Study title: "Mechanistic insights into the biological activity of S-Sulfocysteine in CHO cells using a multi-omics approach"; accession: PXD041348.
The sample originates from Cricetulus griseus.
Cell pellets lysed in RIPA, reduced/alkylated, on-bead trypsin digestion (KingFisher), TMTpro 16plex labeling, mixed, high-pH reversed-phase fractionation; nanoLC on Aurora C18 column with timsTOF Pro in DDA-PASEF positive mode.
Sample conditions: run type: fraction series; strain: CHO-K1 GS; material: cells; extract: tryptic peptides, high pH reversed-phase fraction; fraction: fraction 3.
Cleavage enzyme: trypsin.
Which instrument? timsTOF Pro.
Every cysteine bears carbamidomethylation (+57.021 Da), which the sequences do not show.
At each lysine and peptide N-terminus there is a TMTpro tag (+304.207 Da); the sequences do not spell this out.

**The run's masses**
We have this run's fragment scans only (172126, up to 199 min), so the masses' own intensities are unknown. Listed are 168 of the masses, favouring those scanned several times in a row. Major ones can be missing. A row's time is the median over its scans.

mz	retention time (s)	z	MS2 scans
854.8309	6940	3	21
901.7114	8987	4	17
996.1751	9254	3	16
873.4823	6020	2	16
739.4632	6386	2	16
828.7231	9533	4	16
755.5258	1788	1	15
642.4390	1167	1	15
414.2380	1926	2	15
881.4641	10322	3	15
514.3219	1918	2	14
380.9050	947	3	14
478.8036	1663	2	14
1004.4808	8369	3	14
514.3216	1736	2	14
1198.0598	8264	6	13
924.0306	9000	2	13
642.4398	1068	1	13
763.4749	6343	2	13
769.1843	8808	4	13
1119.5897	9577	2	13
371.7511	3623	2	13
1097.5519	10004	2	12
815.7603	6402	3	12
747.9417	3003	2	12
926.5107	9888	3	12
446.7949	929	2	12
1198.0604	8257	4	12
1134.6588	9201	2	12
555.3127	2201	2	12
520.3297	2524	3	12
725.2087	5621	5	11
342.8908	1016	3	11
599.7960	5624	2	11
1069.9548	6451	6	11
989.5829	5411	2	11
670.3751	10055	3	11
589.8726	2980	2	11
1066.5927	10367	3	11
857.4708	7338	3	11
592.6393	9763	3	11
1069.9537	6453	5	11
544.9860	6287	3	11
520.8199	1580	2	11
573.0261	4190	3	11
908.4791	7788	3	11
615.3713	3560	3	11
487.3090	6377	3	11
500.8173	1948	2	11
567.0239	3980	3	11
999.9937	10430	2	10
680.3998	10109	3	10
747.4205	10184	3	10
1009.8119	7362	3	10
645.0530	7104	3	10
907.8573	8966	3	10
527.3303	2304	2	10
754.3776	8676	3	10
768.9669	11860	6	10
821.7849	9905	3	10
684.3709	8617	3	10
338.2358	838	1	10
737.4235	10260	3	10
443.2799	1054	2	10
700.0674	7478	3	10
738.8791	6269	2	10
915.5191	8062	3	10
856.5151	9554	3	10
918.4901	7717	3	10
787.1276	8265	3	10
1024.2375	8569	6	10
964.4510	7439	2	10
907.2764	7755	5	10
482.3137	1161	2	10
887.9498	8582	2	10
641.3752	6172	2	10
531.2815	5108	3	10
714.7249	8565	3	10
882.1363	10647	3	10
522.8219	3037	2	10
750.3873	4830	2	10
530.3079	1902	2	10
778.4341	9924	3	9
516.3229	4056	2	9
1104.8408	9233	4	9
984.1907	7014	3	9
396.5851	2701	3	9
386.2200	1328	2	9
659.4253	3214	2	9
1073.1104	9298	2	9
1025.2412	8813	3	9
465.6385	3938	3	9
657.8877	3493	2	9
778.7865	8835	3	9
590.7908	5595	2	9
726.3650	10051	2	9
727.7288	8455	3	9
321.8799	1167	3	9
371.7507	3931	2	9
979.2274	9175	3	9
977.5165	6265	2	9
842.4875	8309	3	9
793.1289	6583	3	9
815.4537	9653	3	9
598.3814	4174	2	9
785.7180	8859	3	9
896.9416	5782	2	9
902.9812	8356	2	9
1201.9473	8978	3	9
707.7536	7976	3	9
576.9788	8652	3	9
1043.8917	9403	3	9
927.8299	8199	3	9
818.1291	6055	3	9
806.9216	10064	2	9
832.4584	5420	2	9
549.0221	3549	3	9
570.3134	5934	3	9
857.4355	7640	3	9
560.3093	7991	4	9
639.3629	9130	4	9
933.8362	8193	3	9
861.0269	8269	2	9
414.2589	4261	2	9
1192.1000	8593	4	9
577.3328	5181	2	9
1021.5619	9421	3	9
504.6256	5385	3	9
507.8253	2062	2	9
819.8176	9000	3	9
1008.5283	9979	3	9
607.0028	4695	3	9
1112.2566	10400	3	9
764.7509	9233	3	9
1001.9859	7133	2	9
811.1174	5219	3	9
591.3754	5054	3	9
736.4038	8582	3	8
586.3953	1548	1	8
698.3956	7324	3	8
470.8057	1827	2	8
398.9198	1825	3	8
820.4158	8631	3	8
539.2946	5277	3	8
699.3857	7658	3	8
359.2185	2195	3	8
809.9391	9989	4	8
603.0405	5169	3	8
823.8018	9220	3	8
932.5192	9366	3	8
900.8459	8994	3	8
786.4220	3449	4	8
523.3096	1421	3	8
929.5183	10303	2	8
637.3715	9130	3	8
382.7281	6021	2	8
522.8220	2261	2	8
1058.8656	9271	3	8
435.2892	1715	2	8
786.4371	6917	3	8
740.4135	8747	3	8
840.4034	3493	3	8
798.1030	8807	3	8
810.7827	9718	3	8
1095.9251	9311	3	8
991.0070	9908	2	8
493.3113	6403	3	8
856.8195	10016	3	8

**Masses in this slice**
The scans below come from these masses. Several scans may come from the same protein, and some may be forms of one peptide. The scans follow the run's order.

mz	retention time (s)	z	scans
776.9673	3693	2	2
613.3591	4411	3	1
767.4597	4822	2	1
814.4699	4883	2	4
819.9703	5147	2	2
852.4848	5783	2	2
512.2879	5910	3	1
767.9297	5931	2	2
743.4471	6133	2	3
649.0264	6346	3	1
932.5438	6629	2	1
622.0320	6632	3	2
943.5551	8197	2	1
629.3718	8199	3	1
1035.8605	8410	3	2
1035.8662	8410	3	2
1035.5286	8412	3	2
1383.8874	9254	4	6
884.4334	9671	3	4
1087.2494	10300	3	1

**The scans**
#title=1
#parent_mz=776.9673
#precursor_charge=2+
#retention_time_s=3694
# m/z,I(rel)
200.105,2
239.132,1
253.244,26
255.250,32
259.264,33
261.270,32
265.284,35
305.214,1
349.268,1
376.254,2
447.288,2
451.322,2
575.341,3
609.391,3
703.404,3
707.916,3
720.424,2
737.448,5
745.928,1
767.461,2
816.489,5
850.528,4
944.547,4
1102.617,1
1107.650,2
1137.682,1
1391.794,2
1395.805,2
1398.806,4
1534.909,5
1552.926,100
Rank 1: AAGAQIQGTK, strong, 90%
Peak annotations: y1 451.322, y3 609.391, y4 737.448, y5 850.528, b1 376.254, b2 447.288, b4 575.341, b5 703.404, b6 816.489, b7 944.547, b9 1102.617, y4-NH3 720.424, precursor 1552.926, cleaved tag 305.214

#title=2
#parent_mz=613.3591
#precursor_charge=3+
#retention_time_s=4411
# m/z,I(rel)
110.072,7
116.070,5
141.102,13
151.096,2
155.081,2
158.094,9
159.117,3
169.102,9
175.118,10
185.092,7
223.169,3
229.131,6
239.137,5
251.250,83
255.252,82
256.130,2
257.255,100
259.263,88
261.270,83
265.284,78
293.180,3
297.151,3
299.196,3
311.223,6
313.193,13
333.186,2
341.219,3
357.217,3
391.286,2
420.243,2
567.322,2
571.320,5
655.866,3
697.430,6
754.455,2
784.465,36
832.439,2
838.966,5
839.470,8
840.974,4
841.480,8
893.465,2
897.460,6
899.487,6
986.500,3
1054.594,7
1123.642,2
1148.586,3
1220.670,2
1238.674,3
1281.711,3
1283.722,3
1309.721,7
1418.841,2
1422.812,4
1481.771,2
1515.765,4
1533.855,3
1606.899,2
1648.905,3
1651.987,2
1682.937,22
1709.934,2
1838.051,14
Rank 1: DKSDSPAIQLR, strong, 90%
Peak annotations: y1 175.118, y6 697.430, y7 784.465, y8 899.487, y10 1418.841, b1 420.243, b4 1054.594, b5++ 571.320, b6 1238.674, b7 1309.721, b8 1422.812, y1-NH3 158.094, b5-H2O 1123.642, b6-H2O 1220.670, b9-NH3 1533.855, precursor 1838.051

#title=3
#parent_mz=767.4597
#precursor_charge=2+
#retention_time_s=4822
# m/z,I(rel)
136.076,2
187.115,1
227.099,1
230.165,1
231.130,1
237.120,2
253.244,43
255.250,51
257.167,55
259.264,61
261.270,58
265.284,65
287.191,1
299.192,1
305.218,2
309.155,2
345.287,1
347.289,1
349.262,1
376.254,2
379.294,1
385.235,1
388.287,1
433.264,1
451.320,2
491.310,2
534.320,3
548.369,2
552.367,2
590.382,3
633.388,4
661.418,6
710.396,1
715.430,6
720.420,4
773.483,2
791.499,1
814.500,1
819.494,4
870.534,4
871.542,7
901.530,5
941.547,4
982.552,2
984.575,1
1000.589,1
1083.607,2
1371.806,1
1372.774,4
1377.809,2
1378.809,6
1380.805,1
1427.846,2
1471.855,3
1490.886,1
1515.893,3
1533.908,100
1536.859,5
Rank 1: AGTVSVYTK, strong, 90%
Peak annotations: y1 451.320, y2 552.367, y3 715.430, y4 814.500, y5 901.530, b1 376.254, b3 534.320, b4 633.388, b5 720.420, b6 819.494, b7 982.552, b8 1083.607, a6 791.499, precursor 1533.908, imm. Y 136.076
Looks chimeric with: SVVAPPGAPK [z=2] - y2 548.369, b3 590.382, b4 661.418, y5 773.483, y6 870.534

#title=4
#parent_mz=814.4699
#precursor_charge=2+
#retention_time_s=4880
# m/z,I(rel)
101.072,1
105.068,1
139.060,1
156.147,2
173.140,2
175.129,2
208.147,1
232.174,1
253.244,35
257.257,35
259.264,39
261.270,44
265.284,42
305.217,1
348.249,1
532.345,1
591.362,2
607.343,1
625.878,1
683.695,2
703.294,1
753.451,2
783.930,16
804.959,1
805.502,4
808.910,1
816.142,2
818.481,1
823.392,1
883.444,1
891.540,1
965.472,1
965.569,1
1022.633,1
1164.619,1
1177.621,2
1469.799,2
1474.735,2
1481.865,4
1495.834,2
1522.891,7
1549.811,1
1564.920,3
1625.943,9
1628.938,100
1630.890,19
Rank 1: AEASCAALVK, weak, 55%
Peak annotations: y6 965.569, b5 823.392, b7 965.472, b9 1177.621, cleaved tag 305.217

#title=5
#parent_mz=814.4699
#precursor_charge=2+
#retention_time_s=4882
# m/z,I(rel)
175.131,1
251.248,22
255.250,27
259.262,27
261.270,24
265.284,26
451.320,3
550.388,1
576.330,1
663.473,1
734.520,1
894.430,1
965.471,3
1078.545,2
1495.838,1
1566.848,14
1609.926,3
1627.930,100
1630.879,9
Rank 1: AEASCAALVK, strong, 90%
Peak annotations: y1 451.320, y2 550.388, y3 663.473, b3 576.330, b6 894.430, b7 965.471, b8 1078.545, precursor 1627.930

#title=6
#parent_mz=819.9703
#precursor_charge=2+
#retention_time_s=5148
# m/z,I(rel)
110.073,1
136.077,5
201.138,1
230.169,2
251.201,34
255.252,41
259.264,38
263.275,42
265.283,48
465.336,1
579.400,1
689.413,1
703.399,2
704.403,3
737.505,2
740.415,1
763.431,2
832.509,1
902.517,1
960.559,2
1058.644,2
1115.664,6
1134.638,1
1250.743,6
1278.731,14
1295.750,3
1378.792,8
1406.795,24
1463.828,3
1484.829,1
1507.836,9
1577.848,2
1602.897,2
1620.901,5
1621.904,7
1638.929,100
Rank 1: KSYAGYQTL, strong, 90%
Peak annotations: b1 737.505, b4 1058.644, b5 1115.664, b6 1278.731, b7 1406.795, b8 1507.836, a7 1378.792, precursor 1638.929, imm. Y 136.077

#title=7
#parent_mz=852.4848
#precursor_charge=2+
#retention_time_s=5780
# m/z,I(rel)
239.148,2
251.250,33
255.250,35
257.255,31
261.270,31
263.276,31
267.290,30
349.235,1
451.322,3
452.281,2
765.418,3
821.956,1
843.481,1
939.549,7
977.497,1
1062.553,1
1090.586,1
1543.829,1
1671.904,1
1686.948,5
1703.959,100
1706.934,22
Rank 1: FQGQPDIYK, strong, 90%
Peak annotations: y1 451.322, y5 939.549, b1 452.281, b4 765.418, b6 977.497, b7 1090.586, precursor-H2O++ 843.481, precursor 1703.959

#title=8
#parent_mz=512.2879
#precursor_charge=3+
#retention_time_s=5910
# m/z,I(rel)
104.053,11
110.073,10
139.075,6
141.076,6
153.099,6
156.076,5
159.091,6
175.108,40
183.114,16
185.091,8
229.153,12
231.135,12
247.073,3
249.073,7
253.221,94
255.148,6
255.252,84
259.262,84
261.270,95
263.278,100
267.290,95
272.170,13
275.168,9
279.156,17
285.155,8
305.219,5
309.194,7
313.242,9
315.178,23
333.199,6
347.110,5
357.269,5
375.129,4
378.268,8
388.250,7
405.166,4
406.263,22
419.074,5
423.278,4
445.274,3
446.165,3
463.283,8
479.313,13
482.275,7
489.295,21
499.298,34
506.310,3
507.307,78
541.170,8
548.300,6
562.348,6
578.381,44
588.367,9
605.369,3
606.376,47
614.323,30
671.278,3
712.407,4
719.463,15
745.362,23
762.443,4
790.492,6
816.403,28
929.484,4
Rank 1: TTVLAMDQVPR, very strong, 99%
Peak annotations: y2 272.170, y4 499.298, y5 614.323, y6 745.362, y7 816.403, y8 929.484, b1 406.263, b2 507.307, b3 606.376, b4 719.463, b5 790.492, y2-NH3 255.148, y4-NH3 482.275, b2-H2O 489.295, b3-H2O 588.367, a1 378.268, a2 479.313, a3 578.381, internal MDQ 375.129, imm. M 104.053

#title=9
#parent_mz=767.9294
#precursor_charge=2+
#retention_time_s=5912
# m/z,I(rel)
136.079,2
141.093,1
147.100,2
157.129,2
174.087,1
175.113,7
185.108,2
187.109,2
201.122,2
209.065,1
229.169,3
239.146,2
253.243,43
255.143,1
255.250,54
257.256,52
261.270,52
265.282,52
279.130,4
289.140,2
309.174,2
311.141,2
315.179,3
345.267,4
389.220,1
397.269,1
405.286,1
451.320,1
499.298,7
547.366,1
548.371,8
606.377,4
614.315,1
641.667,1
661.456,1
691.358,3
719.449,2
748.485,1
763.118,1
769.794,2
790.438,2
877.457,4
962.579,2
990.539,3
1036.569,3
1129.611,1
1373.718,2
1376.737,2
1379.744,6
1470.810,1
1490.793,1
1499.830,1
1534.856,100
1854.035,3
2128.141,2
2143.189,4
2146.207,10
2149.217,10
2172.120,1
The same neutral mass as scan 8, in a different charge state and at about the same time. Recurring here: scan 8's b3, b4, y4 and y5.
Rank 1: TTVLAMDQVPR, strong, 90%
Peak annotations: y4 499.298, y5 614.315, y10 1129.611, b3 606.377, b4 719.449, b7 1036.569, y2-NH3 255.143, precursor 1534.856

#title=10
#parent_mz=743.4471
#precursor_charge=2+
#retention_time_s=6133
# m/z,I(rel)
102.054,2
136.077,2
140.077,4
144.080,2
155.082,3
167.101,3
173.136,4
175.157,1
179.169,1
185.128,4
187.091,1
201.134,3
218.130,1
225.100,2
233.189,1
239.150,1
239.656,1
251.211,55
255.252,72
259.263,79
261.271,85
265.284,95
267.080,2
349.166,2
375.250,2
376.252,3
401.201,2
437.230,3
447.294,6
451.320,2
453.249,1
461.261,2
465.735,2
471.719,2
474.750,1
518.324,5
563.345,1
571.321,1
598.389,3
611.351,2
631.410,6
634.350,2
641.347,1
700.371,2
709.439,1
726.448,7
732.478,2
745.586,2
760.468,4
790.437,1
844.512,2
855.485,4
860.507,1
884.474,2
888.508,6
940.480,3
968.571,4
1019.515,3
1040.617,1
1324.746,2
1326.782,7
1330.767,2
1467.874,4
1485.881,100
Rank 1: AAALEQFK, strong, 90%
Peak annotations: y1 451.320, y2 598.389, y3 726.448, y4 855.485, y5 968.571, b1 376.252, b2 447.294, b3 518.324, b4 631.410, b6 888.508, imm. E 102.054

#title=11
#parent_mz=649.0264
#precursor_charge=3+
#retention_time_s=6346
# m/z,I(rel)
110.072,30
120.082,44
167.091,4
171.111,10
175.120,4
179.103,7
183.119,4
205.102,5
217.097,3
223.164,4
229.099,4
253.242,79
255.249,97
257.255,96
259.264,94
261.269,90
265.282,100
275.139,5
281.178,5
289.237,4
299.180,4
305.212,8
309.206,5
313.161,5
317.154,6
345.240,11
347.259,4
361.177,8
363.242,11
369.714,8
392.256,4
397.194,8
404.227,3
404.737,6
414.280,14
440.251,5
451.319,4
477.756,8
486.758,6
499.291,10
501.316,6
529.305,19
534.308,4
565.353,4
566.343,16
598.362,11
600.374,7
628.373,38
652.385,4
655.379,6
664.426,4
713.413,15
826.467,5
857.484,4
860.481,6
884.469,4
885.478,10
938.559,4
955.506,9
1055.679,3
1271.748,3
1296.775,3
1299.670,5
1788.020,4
Rank 1: HGVGTESLFFDK, very strong, 99%
Peak annotations: y1 451.319, y2 566.343, y3 713.413, y4 860.481, b2 499.291, b3 598.362, b4 655.379, b6 885.478, b7++ 486.758, b5-H2O++ 369.714, b7-H2O++ 477.756, a1 414.280, imm. H 110.072, imm. F 120.082, cleaved tag 305.212

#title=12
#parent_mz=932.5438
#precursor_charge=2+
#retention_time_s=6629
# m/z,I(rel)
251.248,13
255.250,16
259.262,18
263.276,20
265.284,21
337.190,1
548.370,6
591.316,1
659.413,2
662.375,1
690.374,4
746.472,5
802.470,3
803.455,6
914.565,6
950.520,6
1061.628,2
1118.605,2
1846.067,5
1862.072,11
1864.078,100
Rank 1: DGNVIFPAPTPK, very strong, 99%
Peak annotations: y2 548.370, y4 746.472, y6 914.565, y7 1061.628, b4 690.374, b5 803.455, b6 950.520, b8 1118.605, a4 662.375, precursor 1864.078

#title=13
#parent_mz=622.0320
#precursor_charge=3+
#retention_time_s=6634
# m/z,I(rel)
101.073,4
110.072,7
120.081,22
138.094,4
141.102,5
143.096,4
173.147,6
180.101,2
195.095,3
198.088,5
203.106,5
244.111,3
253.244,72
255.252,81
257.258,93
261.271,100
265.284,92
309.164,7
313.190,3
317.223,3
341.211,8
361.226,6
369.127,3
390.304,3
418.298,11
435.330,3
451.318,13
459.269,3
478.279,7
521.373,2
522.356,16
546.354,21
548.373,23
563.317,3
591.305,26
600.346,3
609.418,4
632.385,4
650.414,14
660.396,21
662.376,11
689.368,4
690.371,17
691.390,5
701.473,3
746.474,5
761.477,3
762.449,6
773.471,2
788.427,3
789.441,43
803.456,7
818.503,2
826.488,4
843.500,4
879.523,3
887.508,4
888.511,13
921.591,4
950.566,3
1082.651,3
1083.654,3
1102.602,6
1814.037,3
The same neutral mass as scan 12, in a different charge state and at about the same time. The peaks in common include that scan's b4, b5, y2 and y4.
Rank 1: DGNVIFPAPTPK, strong, 90%
Peak annotations: y1 451.318, y2 548.373, y4 746.474, b3 591.305, b4 690.371, b5 803.456, y3-NH3 632.385, a3 563.317, a4 662.376, imm. F 120.081
Looks chimeric with: LQNEVVDLQAK [z=3] - y2 522.356, b2 546.354, y3 650.414, b3 660.396, b4 789.441, b5 888.511, b7 1102.602

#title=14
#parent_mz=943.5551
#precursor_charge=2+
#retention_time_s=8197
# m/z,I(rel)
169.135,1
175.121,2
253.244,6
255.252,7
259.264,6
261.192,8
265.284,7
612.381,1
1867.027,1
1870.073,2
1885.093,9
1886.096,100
Rank 1: GQSADVVSIIPVLQR, weak, 60%
Peak annotations: y1 175.121, y5 612.381, precursor 1886.096

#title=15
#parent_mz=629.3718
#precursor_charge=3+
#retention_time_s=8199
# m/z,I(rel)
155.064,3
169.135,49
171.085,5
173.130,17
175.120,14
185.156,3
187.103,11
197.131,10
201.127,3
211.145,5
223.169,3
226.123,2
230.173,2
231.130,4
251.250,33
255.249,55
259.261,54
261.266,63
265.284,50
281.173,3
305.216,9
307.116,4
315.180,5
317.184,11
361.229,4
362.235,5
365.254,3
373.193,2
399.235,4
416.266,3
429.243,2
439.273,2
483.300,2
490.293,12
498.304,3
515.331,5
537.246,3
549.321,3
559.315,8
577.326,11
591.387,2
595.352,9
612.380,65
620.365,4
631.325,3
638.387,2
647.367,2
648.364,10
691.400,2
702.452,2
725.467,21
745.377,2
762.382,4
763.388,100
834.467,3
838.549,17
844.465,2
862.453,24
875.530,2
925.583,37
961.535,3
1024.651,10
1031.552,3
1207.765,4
Rank 1: GQSADVVSIIPVLQR, very strong, 99%
Peak annotations: y1 175.120, y3 416.266, y4 515.331, y5 612.380, y6 725.467, y7 838.549, y8 925.583, y9 1024.651, b1 362.235, b2 490.293, b3 577.326, b4 648.364, b5 763.388, b6 862.453, b7 961.535, y3-NH3 399.235, y4-NH3 498.304, y5-NH3 595.352, b3-H2O 559.315, b5-H2O 745.377, a4 620.365, a6 834.467, internal IP 211.145, cleaved tag 305.216

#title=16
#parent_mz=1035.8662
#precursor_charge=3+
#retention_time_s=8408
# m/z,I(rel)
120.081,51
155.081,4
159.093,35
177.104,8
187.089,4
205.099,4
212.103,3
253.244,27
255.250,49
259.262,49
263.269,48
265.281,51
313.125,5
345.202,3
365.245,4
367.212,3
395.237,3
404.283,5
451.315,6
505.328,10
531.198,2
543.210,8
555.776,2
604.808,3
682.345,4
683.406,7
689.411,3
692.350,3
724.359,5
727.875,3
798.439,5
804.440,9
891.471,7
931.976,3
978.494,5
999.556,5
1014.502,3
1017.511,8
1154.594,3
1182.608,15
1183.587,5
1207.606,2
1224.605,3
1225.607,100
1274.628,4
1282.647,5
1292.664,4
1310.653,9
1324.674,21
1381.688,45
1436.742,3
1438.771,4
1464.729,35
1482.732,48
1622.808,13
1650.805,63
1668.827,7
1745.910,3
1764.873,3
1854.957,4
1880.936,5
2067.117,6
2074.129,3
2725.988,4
Rank 1: VTPSDSSGFQATWIVPNSEDMTK, very strong, 99%
Peak annotations: y1 451.315, y3 683.406, y4 798.439, y6 1014.502, y8 1225.607, y9 1324.674, b1 404.283, b2 505.328, b4 689.411, b5 804.440, b6 891.471, b7 978.494, b9 1182.608, b10 1310.653, b11 1381.688, b12 1482.732, b13 1668.827, b15 1880.936, y7-H2O++ 555.776, y8-H2O 1207.606, b8-H2O 1017.511, b10-H2O 1292.664, b12-H2O 1464.729, b13-H2O 1650.805, b14-NH3 1764.873, a9 1154.594, internal PN 212.103, imm. F 120.081, imm. W 159.093

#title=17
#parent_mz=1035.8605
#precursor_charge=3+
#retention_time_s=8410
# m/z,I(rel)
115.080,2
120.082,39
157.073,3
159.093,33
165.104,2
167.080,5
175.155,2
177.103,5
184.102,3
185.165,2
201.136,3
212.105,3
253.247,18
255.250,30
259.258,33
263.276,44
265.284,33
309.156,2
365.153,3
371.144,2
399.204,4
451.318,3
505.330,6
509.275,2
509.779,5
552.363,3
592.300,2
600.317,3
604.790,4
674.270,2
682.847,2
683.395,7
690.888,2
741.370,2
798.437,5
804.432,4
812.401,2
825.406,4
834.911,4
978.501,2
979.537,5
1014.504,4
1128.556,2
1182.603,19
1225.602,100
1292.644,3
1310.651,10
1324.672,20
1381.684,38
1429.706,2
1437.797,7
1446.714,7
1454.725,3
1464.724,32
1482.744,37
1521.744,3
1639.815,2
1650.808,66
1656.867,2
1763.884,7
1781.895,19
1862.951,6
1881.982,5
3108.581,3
The same precursor as scan 16 and at about the same time. Recurring here: scan 16's b11, b12, y1, y3, y4, y6, y8 and y9.
Rank 1: VTPSDSSGFQATWIVPNSEDMTK, very strong, 99%
Peak annotations: y1 451.318, y2 552.363, y3 683.395, y4 798.437, y6 1014.504, y7 1128.556, y8 1225.602, y9 1324.672, b2 505.330, b5 804.432, b7 978.501, b9 1182.603, b10 1310.651, b11 1381.684, b12 1482.744, b14 1781.895, y8-NH3++ 604.790, b10-H2O 1292.644, b12-H2O 1464.724, b13-H2O 1650.808, b14-H2O 1763.884, b15-H2O 1862.951, imm. F 120.082, imm. W 159.093

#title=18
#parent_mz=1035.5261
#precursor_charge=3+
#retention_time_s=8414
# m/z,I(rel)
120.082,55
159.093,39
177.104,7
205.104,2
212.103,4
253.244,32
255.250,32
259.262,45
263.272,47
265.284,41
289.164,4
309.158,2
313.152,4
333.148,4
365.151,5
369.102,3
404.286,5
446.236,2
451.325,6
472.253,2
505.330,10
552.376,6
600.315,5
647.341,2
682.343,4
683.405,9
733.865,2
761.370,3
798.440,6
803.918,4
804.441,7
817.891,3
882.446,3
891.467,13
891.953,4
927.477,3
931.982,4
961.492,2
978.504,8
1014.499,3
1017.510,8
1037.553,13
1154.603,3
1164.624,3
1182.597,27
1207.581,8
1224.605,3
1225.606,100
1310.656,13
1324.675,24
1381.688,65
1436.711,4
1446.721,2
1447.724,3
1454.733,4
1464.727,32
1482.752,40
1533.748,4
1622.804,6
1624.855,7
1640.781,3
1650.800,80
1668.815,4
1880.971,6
Rank 1: VTPSDSSGFQATWIVP[Oxidation]N[Ammonia-loss]SEDMTK, weak, 40%
Peak annotations: y1 451.325, y3 683.405, y4 798.440, y5 927.477, y6 1014.499, y10 1436.711, y11 1622.804, b1 404.286, b2 505.330, b5 804.441, b6 891.467, b7 978.504, b9 1182.597, b10 1310.656, b11 1381.688, b12 1482.752, b13 1668.815, b15 1880.971, b8-H2O 1017.510, b12-H2O 1464.727, b13-H2O 1650.800, a9 1154.603, internal ATWI 472.253, imm. F 120.082, imm. W 159.093

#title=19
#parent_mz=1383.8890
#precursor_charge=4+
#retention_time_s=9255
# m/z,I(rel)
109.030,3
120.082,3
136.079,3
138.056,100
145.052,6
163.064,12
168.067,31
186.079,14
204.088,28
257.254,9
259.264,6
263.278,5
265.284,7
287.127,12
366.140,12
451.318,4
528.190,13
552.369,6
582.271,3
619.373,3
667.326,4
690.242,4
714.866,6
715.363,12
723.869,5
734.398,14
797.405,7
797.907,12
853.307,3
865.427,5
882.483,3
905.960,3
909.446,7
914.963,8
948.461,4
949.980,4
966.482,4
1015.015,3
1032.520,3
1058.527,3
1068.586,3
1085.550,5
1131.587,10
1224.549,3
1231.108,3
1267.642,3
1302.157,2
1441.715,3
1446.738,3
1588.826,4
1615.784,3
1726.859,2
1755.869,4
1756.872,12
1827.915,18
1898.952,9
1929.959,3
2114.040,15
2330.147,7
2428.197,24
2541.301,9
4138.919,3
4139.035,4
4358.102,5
Rank 1: no reliable match

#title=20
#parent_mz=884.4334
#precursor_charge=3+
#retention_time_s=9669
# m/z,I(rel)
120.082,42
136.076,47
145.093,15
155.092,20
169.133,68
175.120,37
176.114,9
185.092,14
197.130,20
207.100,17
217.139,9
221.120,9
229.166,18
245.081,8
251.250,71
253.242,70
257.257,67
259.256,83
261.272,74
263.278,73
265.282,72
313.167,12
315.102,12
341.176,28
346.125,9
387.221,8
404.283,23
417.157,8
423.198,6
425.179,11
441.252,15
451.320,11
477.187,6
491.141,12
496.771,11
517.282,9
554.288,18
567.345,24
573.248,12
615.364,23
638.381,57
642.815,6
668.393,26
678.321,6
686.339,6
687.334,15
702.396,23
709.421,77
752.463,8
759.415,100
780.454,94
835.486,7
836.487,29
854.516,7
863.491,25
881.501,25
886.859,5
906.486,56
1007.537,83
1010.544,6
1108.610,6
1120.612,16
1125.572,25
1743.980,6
Rank 1: VYAAATEDMDCLTFGSPVLMR, very strong, 99%
Peak annotations: y1 175.120, y5 615.364, y6 702.396, y7 759.415, y8 906.486, y9 1007.537, y10 1120.612, b1 404.283, b2 567.345, b3 638.381, b4 709.421, b5 780.454, b6 881.501, b7 1010.544, b8 1125.572, b6-H2O 863.491, a5 752.463, internal PV-CO 169.133, internal SP 185.092, internal PV 197.130, internal TED 346.125, internal PVLM 441.252, internal EDMD 491.141, imm. F 120.082, imm. Y 136.076

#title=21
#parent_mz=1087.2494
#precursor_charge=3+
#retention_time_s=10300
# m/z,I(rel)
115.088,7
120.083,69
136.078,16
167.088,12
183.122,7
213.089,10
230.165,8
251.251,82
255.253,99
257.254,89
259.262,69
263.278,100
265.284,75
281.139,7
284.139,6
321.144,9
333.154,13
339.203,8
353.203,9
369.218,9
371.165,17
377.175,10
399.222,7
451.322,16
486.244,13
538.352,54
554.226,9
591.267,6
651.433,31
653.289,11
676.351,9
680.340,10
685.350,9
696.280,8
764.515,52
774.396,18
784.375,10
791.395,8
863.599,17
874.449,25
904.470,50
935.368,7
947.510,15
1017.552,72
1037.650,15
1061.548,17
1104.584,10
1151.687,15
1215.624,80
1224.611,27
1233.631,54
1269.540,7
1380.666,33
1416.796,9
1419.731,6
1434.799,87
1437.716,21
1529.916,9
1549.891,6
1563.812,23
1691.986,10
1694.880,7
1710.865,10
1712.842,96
Rank 1: NQEDLLSEFGQFLPDANSSVLLSK, very strong, 99%
Peak annotations: y1 451.322, y2 538.352, y3 651.433, y4 764.515, y5 863.599, y7 1037.650, y8 1151.687, y11 1434.799, b3 676.351, b4 791.395, b5 904.470, b6 1017.552, b7 1104.584, b8 1233.631, b10 1437.716, b12 1712.842, y11-H2O 1416.796, y12-H2O 1529.916, b8-H2O 1215.624, b10-H2O 1419.731, internal FGQ 333.154, imm. F 120.083

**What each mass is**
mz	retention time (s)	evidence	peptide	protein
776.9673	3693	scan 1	AAGAQIQGTK	NAD(P) transhydrogenase, mitochondrial (A0A8C2MVI4)
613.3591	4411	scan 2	DKSDSPAIQLR	Sin3a
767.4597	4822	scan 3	AGTVSVYTK	NAD(P) transhydrogenase, mitochondrial (A0A8C2MVI4)
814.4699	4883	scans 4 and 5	AEASCAALVK	Flap endonuclease 1 (G3IFK1)
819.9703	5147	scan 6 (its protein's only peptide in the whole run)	KSYAGYQTL	Lysosome-associated membrane glycoprotein 2 (A0A8C2MYM9) (rests on one peptide)
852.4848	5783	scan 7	FQGQPDIYK	Sin3a
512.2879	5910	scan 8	TTVLAMDQVPR	NAD(P) transhydrogenase, mitochondrial (A0A8C2MVI4)
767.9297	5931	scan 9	TTVLAMDQVPR	NAD(P) transhydrogenase, mitochondrial (A0A8C2MVI4)
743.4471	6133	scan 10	AAALEQFK	NAD(P) transhydrogenase, mitochondrial (A0A8C2MVI4)
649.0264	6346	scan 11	HGVGTESLFFDK	Sin3a
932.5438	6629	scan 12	DGNVIFPAPTPK	NAD(P) transhydrogenase, mitochondrial (A0A8C2MVI4)
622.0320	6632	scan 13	DGNVIFPAPTPK	NAD(P) transhydrogenase, mitochondrial (A0A8C2MVI4)
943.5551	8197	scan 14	GQSADVVSIIPVLQR (uncertain)	Nudt5, if the peptide is right
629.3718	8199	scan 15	GQSADVVSIIPVLQR	Nudt5
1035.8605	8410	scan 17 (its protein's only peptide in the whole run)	VTPSDSSGFQATWIVPNSEDMTK	Placenta-expressed transcript 1 protein (A0A3L7HSH0) (rests on one peptide)
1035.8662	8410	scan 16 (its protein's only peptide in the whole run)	VTPSDSSGFQATWIVPNSEDMTK	Placenta-expressed transcript 1 protein (A0A3L7HSH0) (rests on one peptide)
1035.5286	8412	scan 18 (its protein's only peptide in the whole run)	VTPSDSSGFQATWIVP[Oxidation]N[Ammonia-loss]SEDMTK (only a guess)	Placenta-expressed transcript 1 protein (A0A3L7HSH0), if the peptide is right (rests on one peptide)
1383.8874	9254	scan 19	not assigned	-
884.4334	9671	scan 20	VYAAATEDMDCLTFGSPVLMR	Flap endonuclease 1 (G3IFK1)
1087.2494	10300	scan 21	NQEDLLSEFGQFLPDANSSVLLSK	Sin3a

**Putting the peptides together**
- Scans 1, 3, 8, 9, 10, 12 and 13: 5 peptides of NAD(P) transhydrogenase, mitochondrial (LOC100766566, A0A8C2MVI4). These scans cover residues 108-117, 172-182, 260-267, 431-442 and 463-471 of its 1086 residues.
- Scans 2, 7, 11 and 21: 4 peptides of Paired amphipathic helix protein Sin3a (Sin3a, G3H0F0). These scans cover residues 318-326, 368-391, 459-470 and 937-947 of its 1274 residues.
- Scans 5 and 20: 2 peptides of Flap endonuclease 1 (I79_022524, G3IFK1). These scans cover residues 191-200 and 204-224 of its 412 residues. Scan 4 may belong here too.